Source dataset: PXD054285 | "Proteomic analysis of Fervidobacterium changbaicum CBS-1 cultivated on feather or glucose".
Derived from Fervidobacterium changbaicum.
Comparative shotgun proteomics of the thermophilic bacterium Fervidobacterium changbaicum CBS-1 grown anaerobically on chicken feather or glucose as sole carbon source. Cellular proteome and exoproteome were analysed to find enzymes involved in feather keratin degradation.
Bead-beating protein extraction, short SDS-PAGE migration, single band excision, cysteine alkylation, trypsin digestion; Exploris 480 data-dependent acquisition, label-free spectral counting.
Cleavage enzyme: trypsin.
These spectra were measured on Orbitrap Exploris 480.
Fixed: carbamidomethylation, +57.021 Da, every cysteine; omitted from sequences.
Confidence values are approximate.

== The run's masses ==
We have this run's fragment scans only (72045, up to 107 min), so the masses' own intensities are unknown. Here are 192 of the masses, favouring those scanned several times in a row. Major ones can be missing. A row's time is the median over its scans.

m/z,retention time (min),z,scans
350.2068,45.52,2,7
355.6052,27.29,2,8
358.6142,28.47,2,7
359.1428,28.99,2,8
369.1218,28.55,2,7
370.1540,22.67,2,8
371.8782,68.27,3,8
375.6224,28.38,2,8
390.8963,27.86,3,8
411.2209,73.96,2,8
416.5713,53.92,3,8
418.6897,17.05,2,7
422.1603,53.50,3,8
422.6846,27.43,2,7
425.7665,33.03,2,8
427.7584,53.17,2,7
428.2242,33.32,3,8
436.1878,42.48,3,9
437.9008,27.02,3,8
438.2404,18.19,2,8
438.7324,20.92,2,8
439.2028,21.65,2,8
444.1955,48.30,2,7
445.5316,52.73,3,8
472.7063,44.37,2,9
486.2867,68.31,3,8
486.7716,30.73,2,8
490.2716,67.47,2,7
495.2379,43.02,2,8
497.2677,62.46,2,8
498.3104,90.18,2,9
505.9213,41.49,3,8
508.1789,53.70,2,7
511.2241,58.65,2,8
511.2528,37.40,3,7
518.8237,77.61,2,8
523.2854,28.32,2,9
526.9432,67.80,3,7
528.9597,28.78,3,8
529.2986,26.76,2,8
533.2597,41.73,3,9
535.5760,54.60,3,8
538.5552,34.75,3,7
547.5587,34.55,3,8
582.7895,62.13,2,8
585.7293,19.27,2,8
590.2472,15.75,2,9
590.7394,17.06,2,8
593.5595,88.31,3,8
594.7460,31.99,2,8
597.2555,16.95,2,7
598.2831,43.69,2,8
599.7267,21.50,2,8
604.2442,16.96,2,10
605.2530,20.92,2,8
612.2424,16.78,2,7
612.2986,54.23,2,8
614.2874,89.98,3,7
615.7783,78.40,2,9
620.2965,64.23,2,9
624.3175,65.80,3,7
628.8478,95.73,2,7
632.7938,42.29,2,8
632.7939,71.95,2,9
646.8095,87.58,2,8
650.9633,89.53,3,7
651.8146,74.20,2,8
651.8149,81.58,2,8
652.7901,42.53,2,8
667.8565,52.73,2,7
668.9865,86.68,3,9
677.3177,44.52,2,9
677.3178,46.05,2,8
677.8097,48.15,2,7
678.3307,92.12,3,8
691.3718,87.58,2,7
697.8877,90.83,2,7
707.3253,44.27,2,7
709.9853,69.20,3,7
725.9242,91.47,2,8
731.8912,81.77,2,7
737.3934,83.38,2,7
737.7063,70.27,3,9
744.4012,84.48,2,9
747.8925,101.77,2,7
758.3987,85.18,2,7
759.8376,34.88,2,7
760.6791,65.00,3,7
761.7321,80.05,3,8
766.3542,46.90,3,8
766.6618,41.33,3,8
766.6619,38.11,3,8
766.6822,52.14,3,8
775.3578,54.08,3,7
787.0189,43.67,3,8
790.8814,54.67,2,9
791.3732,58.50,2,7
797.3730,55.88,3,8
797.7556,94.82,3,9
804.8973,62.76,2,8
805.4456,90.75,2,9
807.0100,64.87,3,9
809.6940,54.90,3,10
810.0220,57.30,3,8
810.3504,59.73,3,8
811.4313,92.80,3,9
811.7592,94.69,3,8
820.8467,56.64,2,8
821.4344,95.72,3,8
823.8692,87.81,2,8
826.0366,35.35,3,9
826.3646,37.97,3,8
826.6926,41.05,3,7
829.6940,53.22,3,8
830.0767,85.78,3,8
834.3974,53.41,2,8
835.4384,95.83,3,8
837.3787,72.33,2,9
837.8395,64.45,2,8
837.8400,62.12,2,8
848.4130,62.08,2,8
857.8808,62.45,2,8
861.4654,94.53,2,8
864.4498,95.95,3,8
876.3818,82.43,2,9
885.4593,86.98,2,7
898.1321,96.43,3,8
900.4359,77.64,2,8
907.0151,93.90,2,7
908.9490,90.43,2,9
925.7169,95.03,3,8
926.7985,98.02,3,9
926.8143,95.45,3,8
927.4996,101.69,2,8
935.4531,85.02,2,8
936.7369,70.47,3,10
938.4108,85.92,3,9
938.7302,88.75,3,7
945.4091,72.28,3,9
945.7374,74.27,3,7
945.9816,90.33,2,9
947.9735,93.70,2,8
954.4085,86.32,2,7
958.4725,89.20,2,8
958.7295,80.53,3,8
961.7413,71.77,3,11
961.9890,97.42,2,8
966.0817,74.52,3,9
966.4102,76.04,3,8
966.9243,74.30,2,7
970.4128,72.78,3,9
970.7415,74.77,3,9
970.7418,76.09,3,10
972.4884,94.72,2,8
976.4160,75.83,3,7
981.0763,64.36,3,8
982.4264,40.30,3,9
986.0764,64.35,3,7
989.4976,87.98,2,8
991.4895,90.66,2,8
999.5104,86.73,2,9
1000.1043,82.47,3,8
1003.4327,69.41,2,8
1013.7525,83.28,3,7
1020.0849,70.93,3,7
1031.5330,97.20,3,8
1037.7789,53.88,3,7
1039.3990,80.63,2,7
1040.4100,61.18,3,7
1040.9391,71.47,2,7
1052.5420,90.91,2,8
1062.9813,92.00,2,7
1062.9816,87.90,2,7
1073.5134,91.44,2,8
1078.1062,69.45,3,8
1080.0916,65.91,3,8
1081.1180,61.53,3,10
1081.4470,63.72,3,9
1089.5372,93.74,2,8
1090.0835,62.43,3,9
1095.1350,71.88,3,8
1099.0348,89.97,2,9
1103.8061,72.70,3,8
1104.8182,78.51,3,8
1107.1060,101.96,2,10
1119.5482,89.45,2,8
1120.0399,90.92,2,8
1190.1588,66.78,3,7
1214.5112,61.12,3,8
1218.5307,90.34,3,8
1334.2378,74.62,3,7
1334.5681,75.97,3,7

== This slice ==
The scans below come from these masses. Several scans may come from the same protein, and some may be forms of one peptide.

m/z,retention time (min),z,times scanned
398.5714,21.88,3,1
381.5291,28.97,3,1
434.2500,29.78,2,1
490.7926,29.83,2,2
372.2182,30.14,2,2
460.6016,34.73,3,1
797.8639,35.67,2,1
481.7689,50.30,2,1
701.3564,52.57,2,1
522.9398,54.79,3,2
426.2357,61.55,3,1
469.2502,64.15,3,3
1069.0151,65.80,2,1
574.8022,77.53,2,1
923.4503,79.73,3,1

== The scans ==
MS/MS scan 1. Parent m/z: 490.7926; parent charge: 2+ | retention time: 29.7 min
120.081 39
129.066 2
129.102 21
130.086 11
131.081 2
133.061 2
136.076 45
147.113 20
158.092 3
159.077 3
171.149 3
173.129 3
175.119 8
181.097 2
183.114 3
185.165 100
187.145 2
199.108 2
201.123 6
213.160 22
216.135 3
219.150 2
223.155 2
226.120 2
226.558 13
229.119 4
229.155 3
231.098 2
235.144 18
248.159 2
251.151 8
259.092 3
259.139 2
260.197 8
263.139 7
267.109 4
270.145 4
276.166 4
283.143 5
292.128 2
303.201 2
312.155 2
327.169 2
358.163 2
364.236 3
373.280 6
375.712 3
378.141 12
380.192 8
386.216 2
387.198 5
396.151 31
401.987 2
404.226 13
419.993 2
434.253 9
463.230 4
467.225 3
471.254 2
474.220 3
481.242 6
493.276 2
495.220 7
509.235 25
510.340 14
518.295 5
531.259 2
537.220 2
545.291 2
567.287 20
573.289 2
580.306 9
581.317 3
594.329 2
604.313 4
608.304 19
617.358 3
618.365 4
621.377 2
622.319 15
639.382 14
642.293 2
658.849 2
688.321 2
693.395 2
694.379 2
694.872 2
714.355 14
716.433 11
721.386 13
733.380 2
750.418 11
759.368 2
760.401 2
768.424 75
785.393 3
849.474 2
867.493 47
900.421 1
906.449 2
Putative IDs:
- IVEEHILK, 50%
- IVEEHLLK, 50%
Mass alone cannot separate the I and L versions.
Labelled peaks for the first candidate: 147.113 y_1 | 260.197 y_2 | 373.280 y_3 | 510.340 y_4 | 639.382 y_5 | 768.424 y_6 | 867.493 y_7 | 434.253 y_7^2+ | 213.160 b_2 | 608.304 b_5 | 721.386 b_6 | 129.102 y_1-H2O | 130.086 y_1-NH3 | 621.377 y_5-H2O | 750.418 y_6-H2O | 375.712 y_6-H2O^2+ | 185.165 a_2 | 580.306 a_5 | 693.395 a_6 | 201.123 internal VE-CO | 223.155 internal HI-CO | 229.119 internal VE | 231.098 internal EE-CO | 251.151 internal HI | 259.092 internal EE | 267.109 internal EH | 358.163 internal VEE | 364.236 internal HIL | 378.141 internal EEH-H2O | 380.192 internal EHI | 396.151 internal EEH | 493.276 internal EHIL | 495.220 internal VEEH | 509.235 internal EEHI

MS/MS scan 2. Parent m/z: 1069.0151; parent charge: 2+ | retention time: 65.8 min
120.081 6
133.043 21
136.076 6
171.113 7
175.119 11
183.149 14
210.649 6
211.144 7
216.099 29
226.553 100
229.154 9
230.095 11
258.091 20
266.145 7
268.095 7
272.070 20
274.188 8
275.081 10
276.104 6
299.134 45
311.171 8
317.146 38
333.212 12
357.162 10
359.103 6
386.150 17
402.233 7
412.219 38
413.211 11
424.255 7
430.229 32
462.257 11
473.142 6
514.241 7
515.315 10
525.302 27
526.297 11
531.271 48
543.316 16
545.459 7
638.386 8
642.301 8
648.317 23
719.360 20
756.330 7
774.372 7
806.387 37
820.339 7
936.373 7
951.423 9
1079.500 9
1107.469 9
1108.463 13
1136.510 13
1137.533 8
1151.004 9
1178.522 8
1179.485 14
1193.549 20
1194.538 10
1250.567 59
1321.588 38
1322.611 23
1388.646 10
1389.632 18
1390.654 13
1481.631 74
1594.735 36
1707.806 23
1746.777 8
Putative IDs:
- TNTILICAGGGCISAGEESVK, 99%
Labelled peaks: 333.212 y_3 | 462.257 y_4 | 648.317 y_6 | 719.360 y_7 | 806.387 y_8 | 1079.500 y_10 | 1136.510 y_11 | 1193.549 y_12 | 1250.567 y_13 | 1321.588 y_14 | 1481.631 y_15 | 1594.735 y_16 | 1707.806 y_17 | 216.099 b_2 | 317.146 b_3 | 430.229 b_4 | 543.316 b_5 | 229.154 y_2-NH3 | 299.134 b_3-H2O | 412.219 b_4-H2O | 525.302 b_5-H2O | 526.297 b_5-NH3 | 638.386 b_6-H2O | 402.233 a_4 | 515.315 a_5 | 275.081 internal GGC | 133.043 imm. C(cam)

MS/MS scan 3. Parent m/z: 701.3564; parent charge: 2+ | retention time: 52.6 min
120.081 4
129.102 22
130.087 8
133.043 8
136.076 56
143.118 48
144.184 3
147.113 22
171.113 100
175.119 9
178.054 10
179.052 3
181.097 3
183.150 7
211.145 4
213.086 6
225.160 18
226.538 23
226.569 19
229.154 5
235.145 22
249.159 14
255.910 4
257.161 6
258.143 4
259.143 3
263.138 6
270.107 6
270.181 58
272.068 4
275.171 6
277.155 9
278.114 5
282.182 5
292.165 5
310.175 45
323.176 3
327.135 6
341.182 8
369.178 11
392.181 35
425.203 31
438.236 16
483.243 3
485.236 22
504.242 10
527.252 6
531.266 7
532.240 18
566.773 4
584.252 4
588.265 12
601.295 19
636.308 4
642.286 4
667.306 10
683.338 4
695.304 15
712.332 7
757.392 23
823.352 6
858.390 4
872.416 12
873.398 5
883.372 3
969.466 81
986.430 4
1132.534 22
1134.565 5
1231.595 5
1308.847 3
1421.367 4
Putative IDs:
- AVVYPDGVYYQK, 99%
Labelled peaks: 147.113 y_1 | 275.171 y_2 | 438.236 y_3 | 601.295 y_4 | 757.392 y_6 | 872.416 y_7 | 969.466 y_8 | 485.236 y_8^2+ | 1132.534 y_9 | 566.773 y_9^2+ | 1231.595 y_10 | 171.113 b_2 | 270.181 b_3 | 129.102 y_1-H2O | 130.087 y_1-NH3 | 257.161 y_2-H2O | 258.143 y_2-NH3 | 683.338 y_5-NH3 | 143.118 a_2 | 213.086 internal PD | 235.145 internal VY-CO | 263.138 internal VY | 270.107 internal PDG | 327.135 internal YY | 369.178 internal PDGV | 532.240 internal PDGVY | 695.304 internal PDGVYY | 136.076 imm. Y

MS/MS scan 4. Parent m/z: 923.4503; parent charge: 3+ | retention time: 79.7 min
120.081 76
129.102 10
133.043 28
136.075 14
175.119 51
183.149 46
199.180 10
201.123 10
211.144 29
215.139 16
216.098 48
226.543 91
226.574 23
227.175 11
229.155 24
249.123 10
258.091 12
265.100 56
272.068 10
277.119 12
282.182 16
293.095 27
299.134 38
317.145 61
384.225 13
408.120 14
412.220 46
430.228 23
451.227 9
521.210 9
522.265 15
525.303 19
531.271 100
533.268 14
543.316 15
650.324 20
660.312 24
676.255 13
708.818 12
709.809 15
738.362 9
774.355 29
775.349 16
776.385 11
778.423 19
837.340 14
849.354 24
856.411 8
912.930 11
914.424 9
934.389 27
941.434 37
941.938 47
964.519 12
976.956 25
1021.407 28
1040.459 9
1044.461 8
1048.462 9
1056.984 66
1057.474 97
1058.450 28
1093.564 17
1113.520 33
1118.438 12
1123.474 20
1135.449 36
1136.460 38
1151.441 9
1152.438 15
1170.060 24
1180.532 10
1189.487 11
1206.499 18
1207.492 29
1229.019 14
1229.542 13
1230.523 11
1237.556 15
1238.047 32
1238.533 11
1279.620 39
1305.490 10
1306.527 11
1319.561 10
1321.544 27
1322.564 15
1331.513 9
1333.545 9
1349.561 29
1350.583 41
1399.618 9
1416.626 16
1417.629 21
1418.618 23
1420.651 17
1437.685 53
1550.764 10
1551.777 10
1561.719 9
Against scan 2, this peptide measures about 631.31 Da heavier. The peaks in common include that scan's b_2, b_3, b_4 and b_5. Shifted by that mass: scan 2's y_3 to 964.519 (y_8 here), y_4 to 1093.564 (y_9 here), y_6 to 1279.620 (y_11 here), y_8 to 1437.685 (y_13 here).
Putative IDs:
- TNTILICAGGGCISAGEESVKQAFER, 99%
Labelled peaks: 175.119 y_1 | 451.227 y_3 | 522.265 y_4 | 650.324 y_5 | 778.423 y_6 | 964.519 y_8 | 1093.564 y_9 | 1279.620 y_11 | 1437.685 y_13 | 1550.764 y_14 | 912.930 y_17^2+ | 941.434 y_18^2+ | 976.956 y_19^2+ | 1056.984 y_20^2+ | 1113.520 y_21^2+ | 1170.060 y_22^2+ | 216.098 b_2 | 317.145 b_3 | 430.228 b_4 | 543.316 b_5 | 1420.651 y_13-NH3 | 1048.462 y_20-NH3^2+ | 299.134 b_3-H2O | 412.220 b_4-H2O | 525.303 b_5-H2O | 120.081 imm. F | 133.043 imm. C(cam) | 941.938 y_18^2+ 13C | 1551.777 y_14 13C

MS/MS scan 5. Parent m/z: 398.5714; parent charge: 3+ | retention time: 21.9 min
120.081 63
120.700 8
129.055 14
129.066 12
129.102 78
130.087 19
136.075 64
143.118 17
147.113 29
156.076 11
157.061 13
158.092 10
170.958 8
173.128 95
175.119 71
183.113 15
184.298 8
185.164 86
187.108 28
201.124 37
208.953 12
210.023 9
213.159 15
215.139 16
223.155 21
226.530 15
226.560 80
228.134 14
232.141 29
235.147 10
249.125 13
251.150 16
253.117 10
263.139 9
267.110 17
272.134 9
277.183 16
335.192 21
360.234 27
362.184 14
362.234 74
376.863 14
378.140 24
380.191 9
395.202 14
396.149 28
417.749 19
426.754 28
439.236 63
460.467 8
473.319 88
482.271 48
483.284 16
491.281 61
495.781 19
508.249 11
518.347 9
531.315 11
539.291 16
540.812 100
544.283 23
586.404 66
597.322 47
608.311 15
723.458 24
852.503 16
Putative IDs:
- IVEEHILKGR, 50%
- IVEEHLLKGR, 50%
Mass alone cannot separate the I and L versions.
Labelled peaks for the first candidate: 175.119 y_1 | 232.141 y_2 | 360.234 y_3 | 473.319 y_4 | 586.404 y_5 | 723.458 y_6 | 362.234 y_6^2+ | 852.503 y_7 | 426.754 y_7^2+ | 491.281 y_8^2+ | 540.812 y_9^2+ | 213.159 b_2 | 608.311 b_5 | 158.092 y_1-NH3 | 417.749 y_7-H2O^2+ | 482.271 y_8-H2O^2+ | 185.164 a_2 | 223.155 internal HI-CO | 251.150 internal HI | 267.110 internal EH | 362.184 internal EHI-H2O | 378.140 internal EEH-H2O | 380.191 internal EHI | 396.149 internal EEH

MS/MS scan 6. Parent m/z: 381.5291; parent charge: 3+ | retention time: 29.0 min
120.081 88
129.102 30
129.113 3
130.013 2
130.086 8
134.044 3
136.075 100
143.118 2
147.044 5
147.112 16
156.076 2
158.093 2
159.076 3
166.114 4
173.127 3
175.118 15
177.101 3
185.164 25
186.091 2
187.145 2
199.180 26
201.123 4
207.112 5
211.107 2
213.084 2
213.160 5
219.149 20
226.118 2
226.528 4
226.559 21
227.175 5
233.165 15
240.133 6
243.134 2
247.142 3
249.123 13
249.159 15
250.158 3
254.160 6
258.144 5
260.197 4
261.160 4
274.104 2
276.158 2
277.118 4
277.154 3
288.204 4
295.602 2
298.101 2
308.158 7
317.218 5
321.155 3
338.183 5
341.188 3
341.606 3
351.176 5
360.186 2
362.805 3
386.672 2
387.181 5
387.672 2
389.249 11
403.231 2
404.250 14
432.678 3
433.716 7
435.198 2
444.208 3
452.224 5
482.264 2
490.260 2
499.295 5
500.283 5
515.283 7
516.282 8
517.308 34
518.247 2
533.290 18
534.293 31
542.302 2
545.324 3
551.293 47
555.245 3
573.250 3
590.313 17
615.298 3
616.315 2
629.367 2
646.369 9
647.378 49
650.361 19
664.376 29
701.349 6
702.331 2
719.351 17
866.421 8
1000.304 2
Putative IDs:
- YLFEGEKEK, 99%
Labelled peaks: 147.112 y_1 | 276.158 y_2 | 404.250 y_3 | 533.290 y_4 | 590.313 y_5 | 719.351 y_6 | 360.186 y_6^2+ | 866.421 y_7 | 433.716 y_7^2+ | 490.260 y_8^2+ | 277.154 b_2 | 129.102 y_1-H2O | 130.086 y_1-NH3 | 258.144 y_2-H2O | 515.283 y_4-H2O | 701.349 y_6-H2O | 702.331 y_6-NH3 | 351.176 y_6-H2O^2+ | 249.159 a_2 | 444.208 internal EGEK | 120.081 imm. F | 136.075 imm. Y

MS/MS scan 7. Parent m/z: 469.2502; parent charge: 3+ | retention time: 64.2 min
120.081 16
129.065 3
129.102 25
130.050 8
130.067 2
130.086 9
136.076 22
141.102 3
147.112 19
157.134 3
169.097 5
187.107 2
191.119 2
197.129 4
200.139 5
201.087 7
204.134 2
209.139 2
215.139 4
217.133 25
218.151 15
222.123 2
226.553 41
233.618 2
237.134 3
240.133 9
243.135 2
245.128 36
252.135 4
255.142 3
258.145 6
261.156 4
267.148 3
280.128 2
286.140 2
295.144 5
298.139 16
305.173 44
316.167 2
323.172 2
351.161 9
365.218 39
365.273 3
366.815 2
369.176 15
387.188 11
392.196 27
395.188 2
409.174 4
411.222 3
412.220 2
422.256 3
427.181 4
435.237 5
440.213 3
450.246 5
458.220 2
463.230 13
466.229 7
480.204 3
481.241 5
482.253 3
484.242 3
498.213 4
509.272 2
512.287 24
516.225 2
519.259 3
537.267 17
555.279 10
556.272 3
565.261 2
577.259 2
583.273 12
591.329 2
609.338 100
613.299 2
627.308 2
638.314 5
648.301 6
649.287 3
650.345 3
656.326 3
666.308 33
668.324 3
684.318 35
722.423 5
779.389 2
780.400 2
Putative IDs:
- EKEPAEIPFFAK, 99%
Labelled peaks: 147.112 y_1 | 218.151 y_2 | 365.218 y_3 | 512.287 y_4 | 609.338 y_5 | 305.173 y_5^2+ | 722.423 y_6 | 258.145 b_2 | 387.188 b_3 | 484.242 b_4 | 555.279 b_5 | 684.318 b_6 | 129.102 y_1-H2O | 130.086 y_1-NH3 | 200.139 y_2-H2O | 240.133 b_2-H2O | 369.176 b_3-H2O | 466.229 b_4-H2O | 233.618 b_4-H2O^2+ | 537.267 b_5-H2O | 666.308 b_6-H2O | 779.389 b_7-H2O | 656.326 a_6 | 141.102 internal PA-CO | 169.097 internal PA | 201.087 internal AE | 215.139 internal EI-CO | 217.133 internal PF-CO | 243.135 internal EI | 245.128 internal PF | 267.148 internal FF-CO | 280.128 internal EPA-H2O | 295.144 internal FF | 298.139 internal EPA | 392.196 internal PFF | 411.222 internal PAEI | 427.181 internal EPAE | 463.230 internal PFFA | 120.081 imm. F

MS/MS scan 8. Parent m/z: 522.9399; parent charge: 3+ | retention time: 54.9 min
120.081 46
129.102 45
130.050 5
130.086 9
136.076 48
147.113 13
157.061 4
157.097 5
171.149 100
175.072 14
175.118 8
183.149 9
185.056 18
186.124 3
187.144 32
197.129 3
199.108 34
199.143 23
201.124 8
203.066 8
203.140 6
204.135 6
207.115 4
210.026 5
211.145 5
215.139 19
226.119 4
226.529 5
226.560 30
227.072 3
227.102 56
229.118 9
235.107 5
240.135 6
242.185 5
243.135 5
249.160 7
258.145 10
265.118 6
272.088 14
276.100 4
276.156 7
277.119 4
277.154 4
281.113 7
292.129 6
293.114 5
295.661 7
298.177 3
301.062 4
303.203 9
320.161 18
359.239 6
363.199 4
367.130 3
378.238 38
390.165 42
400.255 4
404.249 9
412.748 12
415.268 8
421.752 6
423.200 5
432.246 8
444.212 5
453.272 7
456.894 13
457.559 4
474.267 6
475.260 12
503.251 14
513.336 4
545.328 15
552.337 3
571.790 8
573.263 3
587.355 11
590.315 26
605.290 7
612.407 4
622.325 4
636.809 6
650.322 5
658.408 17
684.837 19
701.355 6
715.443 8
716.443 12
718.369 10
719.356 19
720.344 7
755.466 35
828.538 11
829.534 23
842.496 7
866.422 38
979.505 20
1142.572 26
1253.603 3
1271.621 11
Compared with scan 6, the neutral mass is about 424.23 Da heavier. Recurring here: that scan's y_1, y_2, y_3, y_5, y_6 and y_7.
Putative IDs:
- VVPEYLFEGEKEK, 99%
Labelled peaks: 147.113 y_1 | 276.156 y_2 | 404.249 y_3 | 590.315 y_5 | 295.661 y_5^2+ | 719.356 y_6 | 866.422 y_7 | 979.505 y_8 | 1142.572 y_9 | 571.790 y_9^2+ | 1271.621 y_10 | 684.837 y_11^2+ | 456.894 y_11^3+ | 199.143 b_2 | 129.102 y_1-H2O | 130.086 y_1-NH3 | 258.145 y_2-H2O | 701.355 y_6-H2O | 1253.603 y_10-H2O | 171.149 a_2 | 390.165 internal PEY | 503.251 internal PEYL | 650.322 internal PEYLF | 120.081 imm. F | 136.076 imm. Y
Further peaks fit a co-eluting peptide: DSSPLLEVGK [z=2] - 203.066 b_2 | 204.135 y_2 | 303.203 y_3 | 432.246 y_4 | 545.328 y_5 | 658.408 y_6 | 755.466 y_7 | 842.496 y_8

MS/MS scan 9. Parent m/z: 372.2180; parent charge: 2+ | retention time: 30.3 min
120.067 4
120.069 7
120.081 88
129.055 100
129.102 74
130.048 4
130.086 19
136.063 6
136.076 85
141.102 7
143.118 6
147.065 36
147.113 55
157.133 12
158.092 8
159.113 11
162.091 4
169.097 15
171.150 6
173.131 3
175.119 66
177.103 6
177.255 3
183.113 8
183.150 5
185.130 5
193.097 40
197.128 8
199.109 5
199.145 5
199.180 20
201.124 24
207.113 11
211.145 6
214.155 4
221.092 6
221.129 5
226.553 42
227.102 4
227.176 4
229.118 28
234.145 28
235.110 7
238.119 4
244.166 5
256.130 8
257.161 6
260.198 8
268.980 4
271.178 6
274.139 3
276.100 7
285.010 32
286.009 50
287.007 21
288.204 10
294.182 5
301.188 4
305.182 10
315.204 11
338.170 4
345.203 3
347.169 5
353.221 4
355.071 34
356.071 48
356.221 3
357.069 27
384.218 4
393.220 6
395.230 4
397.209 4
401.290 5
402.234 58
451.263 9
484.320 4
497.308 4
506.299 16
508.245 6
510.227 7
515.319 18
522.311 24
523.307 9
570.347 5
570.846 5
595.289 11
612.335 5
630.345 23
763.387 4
Putative IDs:
- IDLPASK, 98%
Labelled peaks: 147.113 y_1 | 234.145 y_2 | 305.182 y_3 | 402.234 y_4 | 515.319 y_5 | 630.345 y_6 | 229.118 b_2 | 129.102 y_1-H2O | 130.086 y_1-NH3 | 497.308 y_5-H2O | 612.335 y_6-H2O | 201.124 a_2

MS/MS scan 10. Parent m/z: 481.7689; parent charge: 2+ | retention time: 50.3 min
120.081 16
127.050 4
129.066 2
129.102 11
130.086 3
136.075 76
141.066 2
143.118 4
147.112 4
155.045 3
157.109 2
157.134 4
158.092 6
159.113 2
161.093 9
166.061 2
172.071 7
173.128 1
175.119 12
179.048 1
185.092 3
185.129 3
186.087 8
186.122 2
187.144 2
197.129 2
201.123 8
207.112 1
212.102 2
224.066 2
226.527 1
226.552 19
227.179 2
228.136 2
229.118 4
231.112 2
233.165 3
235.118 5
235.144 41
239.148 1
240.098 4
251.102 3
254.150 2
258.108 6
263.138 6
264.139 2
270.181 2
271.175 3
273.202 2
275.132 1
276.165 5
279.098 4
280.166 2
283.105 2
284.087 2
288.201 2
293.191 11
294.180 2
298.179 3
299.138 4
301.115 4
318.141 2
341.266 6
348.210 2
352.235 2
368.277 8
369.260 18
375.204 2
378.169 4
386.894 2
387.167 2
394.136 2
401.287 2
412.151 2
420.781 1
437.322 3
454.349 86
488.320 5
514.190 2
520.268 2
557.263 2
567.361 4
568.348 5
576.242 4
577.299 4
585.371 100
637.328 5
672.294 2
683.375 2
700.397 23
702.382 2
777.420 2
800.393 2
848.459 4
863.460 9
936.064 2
Putative IDs:
- VYDPSILR, 99%
Labelled peaks: 175.119 y_1 | 288.201 y_2 | 401.287 y_3 | 488.320 y_4 | 585.371 y_5 | 293.191 y_5^2+ | 700.397 y_6 | 863.460 y_7 | 263.138 b_2 | 378.169 b_3 | 157.109 y_1-H2O | 158.092 y_1-NH3 | 271.175 y_2-NH3 | 567.361 y_5-H2O | 568.348 y_5-NH3 | 683.375 y_6-NH3 | 235.144 a_2 | 173.128 internal SI-CO | 185.092 internal PS | 201.123 internal SI | 251.102 internal YD-CO | 279.098 internal YD | 136.075 imm. Y

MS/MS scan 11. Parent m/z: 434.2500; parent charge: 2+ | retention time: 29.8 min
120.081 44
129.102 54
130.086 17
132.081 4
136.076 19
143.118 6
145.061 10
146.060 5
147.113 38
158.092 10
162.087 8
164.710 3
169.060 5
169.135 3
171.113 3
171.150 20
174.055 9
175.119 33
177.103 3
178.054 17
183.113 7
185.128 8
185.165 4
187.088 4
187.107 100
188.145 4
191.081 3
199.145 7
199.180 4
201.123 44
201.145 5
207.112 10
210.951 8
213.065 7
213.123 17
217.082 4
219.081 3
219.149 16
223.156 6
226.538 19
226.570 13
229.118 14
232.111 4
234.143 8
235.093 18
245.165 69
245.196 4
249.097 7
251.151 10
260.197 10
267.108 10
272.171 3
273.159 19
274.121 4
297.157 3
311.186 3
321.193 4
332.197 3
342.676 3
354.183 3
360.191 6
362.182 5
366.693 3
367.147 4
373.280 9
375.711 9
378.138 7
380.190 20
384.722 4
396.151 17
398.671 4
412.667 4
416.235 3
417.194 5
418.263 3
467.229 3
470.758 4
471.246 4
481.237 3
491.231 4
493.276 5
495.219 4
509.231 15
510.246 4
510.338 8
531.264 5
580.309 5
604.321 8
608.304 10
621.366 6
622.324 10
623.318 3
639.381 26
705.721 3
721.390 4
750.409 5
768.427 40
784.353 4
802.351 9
Putative IDs:
- VEEHILK, 50%
- VEEHLLK, 50%
Mass alone cannot separate the I and L versions.
Labelled peaks for the first candidate: 147.113 y_1 | 260.197 y_2 | 373.280 y_3 | 510.338 y_4 | 639.381 y_5 | 768.427 y_6 | 384.722 y_6^2+ | 229.118 b_2 | 495.219 b_4 | 608.304 b_5 | 721.390 b_6 | 129.102 y_1-H2O | 130.086 y_1-NH3 | 621.366 y_5-H2O | 311.186 y_5-H2O^2+ | 750.409 y_6-H2O | 375.711 y_6-H2O^2+ | 201.123 a_2 | 467.229 a_4 | 580.309 a_5 | 362.182 internal EHI-H2O | 378.138 internal EEH-H2O | 380.190 internal EHI | 396.151 internal EEH | 493.276 internal EHIL | 509.231 internal EEHI

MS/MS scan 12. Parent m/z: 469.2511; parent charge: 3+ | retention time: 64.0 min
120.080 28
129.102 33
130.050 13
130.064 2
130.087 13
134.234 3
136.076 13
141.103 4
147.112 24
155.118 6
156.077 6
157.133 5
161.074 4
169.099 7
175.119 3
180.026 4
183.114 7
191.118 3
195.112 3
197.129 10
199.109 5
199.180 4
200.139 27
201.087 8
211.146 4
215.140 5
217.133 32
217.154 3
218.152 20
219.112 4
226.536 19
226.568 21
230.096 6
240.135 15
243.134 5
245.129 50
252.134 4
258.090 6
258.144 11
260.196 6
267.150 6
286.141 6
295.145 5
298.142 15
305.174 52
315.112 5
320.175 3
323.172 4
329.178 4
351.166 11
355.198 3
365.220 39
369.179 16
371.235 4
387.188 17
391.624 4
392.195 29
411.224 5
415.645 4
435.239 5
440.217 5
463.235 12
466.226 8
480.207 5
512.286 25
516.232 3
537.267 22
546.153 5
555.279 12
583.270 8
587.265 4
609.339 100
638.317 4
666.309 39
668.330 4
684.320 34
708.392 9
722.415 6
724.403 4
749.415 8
The same precursor as scan 7 and at about the same time. Shared peaks include scan 7's b_6, y_1, y_2, y_3, y_4, y_5, y_5^2+ and y_6.
Putative IDs:
- EKEPAEIPFFAK, 99%
Labelled peaks: 147.112 y_1 | 218.152 y_2 | 365.220 y_3 | 183.114 y_3^2+ | 512.286 y_4 | 609.339 y_5 | 305.174 y_5^2+ | 722.415 y_6 | 258.144 b_2 | 387.188 b_3 | 555.279 b_5 | 684.320 b_6 | 129.102 y_1-H2O | 130.087 y_1-NH3 | 200.139 y_2-H2O | 240.135 b_2-H2O | 369.179 b_3-H2O | 466.226 b_4-H2O | 537.267 b_5-H2O | 666.309 b_6-H2O | 141.103 internal PA-CO | 169.099 internal PA | 191.118 internal FA-CO | 201.087 internal AE | 211.146 internal IP | 215.140 internal EI-CO | 217.133 internal PF-CO | 219.112 internal FA | 243.134 internal EI | 245.129 internal PF | 267.150 internal FF-CO | 295.145 internal FF | 298.142 internal EPA | 355.198 internal KEP | 392.195 internal PFF | 411.224 internal PAEI | 463.235 internal PFFA | 120.080 imm. F

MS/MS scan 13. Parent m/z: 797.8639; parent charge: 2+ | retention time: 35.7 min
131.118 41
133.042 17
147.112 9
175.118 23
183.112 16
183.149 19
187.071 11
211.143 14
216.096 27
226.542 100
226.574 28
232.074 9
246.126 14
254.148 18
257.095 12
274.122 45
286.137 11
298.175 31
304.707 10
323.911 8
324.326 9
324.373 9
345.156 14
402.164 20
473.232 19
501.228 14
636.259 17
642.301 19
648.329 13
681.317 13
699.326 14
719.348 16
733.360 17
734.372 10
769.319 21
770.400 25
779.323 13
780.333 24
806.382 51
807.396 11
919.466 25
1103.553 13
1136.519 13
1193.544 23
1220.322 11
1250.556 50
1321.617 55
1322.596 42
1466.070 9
Compared with scan 2, this peptide measures about 542.30 Da lighter. Shared peaks include that scan's y_7, y_8, y_11, y_12 and y_13.
Putative IDs:
- ICAGGGCISAGEESVK, 99%
Labelled peaks: 147.112 y_1 | 719.348 y_7 | 806.382 y_8 | 919.466 y_9 | 1136.519 y_11 | 1193.544 y_12 | 1250.556 y_13 | 274.122 b_2 | 345.156 b_3 | 246.126 a_2 | 216.096 internal SAG | 133.042 imm. C(cam)

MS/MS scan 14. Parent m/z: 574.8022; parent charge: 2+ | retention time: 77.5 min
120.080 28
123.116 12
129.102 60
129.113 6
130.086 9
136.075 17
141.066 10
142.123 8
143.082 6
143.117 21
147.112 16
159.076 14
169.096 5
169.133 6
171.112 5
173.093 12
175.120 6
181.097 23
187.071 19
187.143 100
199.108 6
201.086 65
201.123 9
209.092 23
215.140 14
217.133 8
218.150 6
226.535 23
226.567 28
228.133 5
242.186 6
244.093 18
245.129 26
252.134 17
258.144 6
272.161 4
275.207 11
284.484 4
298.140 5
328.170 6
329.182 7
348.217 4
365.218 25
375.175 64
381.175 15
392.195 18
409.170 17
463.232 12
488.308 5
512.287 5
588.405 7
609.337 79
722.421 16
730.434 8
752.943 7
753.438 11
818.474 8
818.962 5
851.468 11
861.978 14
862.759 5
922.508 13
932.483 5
Compared with scan 7, the neutral mass is about 257.14 Da lighter. Recurring here: that scan's y_1, y_2, y_3, y_4, y_5 and y_6. Shifted by that mass: scan 7's b_5 to 298.140 (b_3 here).
Putative IDs:
- EPAEIPFFAK, 99%
Labelled peaks: 147.112 y_1 | 218.150 y_2 | 365.218 y_3 | 512.287 y_4 | 609.337 y_5 | 722.421 y_6 | 851.468 y_7 | 922.508 y_8 | 298.140 b_3 | 129.102 y_1-H2O | 130.086 y_1-NH3 | 201.123 y_2-NH3 | 209.092 b_2-H2O | 409.170 b_4-H2O | 199.108 a_2 | 392.195 internal PFF | 463.232 internal PFFA | 120.080 imm. F

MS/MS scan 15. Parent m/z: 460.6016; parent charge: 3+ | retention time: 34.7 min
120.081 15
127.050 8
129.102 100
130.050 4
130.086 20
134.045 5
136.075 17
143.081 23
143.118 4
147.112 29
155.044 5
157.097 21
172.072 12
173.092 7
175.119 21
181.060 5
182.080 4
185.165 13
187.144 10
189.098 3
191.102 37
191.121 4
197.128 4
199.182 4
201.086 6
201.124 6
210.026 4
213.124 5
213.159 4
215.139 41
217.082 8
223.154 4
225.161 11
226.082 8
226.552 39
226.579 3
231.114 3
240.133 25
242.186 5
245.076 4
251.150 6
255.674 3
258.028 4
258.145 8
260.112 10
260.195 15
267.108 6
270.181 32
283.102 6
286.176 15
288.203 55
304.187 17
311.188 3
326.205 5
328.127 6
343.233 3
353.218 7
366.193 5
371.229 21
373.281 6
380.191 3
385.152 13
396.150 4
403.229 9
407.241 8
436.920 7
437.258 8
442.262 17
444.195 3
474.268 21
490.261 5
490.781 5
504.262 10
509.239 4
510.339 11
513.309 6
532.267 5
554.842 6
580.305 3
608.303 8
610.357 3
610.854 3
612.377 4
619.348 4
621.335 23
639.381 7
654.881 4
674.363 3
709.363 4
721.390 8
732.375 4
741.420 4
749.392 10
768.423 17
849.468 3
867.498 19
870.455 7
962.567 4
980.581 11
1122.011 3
Putative IDs:
- AAEKIVEEHILK, 99%
Labelled peaks: 147.112 y_1 | 260.195 y_2 | 373.281 y_3 | 187.144 y_3^2+ | 510.339 y_4 | 255.674 y_4^2+ | 639.381 y_5 | 768.423 y_6 | 867.498 y_7 | 980.581 y_8 | 554.842 y_9^2+ | 654.881 y_11^2+ | 436.920 y_11^3+ | 143.081 b_2 | 513.309 b_5 | 612.377 b_6 | 741.420 b_7 | 870.455 b_8 | 504.262 b_9^2+ | 129.102 y_1-H2O | 130.086 y_1-NH3 | 242.186 y_2-H2O | 311.188 y_5-H2O^2+ | 849.468 y_7-H2O | 962.567 y_8-H2O | 610.357 y_10-H2O^2+ | 610.854 y_10-NH3^2+ | 353.218 internal EKI-H2O | 371.229 internal EKI | 380.191 internal EHI | 396.150 internal EEH | 509.239 internal EEHI | 437.258 y_11^3+ 13C
Further peaks fit a co-eluting peptide: GNQFADIR [z=2] - 172.072 b_2 | 175.119 y_1 | 288.203 y_2 | 403.229 y_3 | 474.268 y_4 | 621.335 y_5 | 749.392 y_6

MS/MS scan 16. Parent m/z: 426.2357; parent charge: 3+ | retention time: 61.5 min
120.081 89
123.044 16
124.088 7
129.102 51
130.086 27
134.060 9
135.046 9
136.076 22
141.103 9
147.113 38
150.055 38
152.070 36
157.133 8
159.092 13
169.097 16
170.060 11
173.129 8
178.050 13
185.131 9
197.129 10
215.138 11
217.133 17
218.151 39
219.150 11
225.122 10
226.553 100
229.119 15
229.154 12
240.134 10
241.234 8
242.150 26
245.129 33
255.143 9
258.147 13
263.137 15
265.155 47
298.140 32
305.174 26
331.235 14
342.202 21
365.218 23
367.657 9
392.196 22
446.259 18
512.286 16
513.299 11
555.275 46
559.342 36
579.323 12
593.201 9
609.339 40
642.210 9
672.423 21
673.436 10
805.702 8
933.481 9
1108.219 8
Compared with scan 14, this peptide measures about 128.10 Da heavier. The peaks in common include scan 14's y_1, y_2, y_3, y_4 and y_5.
Putative IDs:
- KEPAEIPFFAK, 99%
Labelled peaks: 147.113 y_1 | 218.151 y_2 | 365.218 y_3 | 512.286 y_4 | 609.339 y_5 | 305.174 y_5^2+ | 258.147 b_2 | 555.275 b_5 | 129.102 y_1-H2O | 130.086 y_1-NH3 | 240.134 b_2-H2O | 169.097 b_3-H2O^2+ | 298.140 internal EPA | 392.196 internal PFF | 120.081 imm. F

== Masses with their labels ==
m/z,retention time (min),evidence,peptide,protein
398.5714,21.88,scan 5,IVEEHILKGR (I or L uncertain),NADH-quinone oxidoreductase subunit NuoF (A0ABX5QRD5)
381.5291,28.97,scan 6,YLFEGEKEK,NADH-quinone oxidoreductase subunit NuoF (A0ABX5QRD5)
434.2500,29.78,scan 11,VEEHILK (I or L uncertain),NADH-quinone oxidoreductase subunit NuoF (A0ABX5QRD5)
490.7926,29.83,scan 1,IVEEHILK (I or L uncertain),NADH-quinone oxidoreductase subunit NuoF (A0ABX5QRD5)
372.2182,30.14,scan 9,IDLPASK,Uracil permease (A0ABX5QRL9)
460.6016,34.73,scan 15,AAEKIVEEHILK,NADH-quinone oxidoreductase subunit NuoF (A0ABX5QRD5)
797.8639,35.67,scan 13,ICAGGGCISAGEESVK,NADH-quinone oxidoreductase subunit NuoF (A0ABX5QRD5)
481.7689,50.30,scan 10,VYDPSILR,Uracil permease (A0ABX5QRL9)
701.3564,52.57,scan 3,AVVYPDGVYYQK,NADH-quinone oxidoreductase subunit NuoF (A0ABX5QRD5)
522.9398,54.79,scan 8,VVPEYLFEGEKEK,NADH-quinone oxidoreductase subunit NuoF (A0ABX5QRD5)
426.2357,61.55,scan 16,KEPAEIPFFAK,NADH-quinone oxidoreductase subunit NuoF (A0ABX5QRD5)
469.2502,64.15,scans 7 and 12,EKEPAEIPFFAK,NADH-quinone oxidoreductase subunit NuoF (A0ABX5QRD5)
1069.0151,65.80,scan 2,TNTILICAGGGCISAGEESVK,NADH-quinone oxidoreductase subunit NuoF (A0ABX5QRD5)
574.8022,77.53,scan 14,EPAEIPFFAK,NADH-quinone oxidoreductase subunit NuoF (A0ABX5QRD5)
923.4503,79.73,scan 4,TNTILICAGGGCISAGEESVKQAFER,NADH-quinone oxidoreductase subunit NuoF (A0ABX5QRD5)

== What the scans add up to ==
- Scans 1, 2, 3, 4, 5, 6, 7, 8, 11, 12, 13, 14, 15 and 16: 13 peptides of NADH-quinone oxidoreductase subunit NuoF (CBS1_03035, A0ABX5QRD5). These scans cover residues 5-30, 58-69, 74-100 and 105-116 of its 609 residues.
- Scans 9 and 10: 2 peptides of Uracil permease (CBS1_04380, A0ABX5QRL9). These scans cover residues 26-32 and 307-314 of its 419 residues.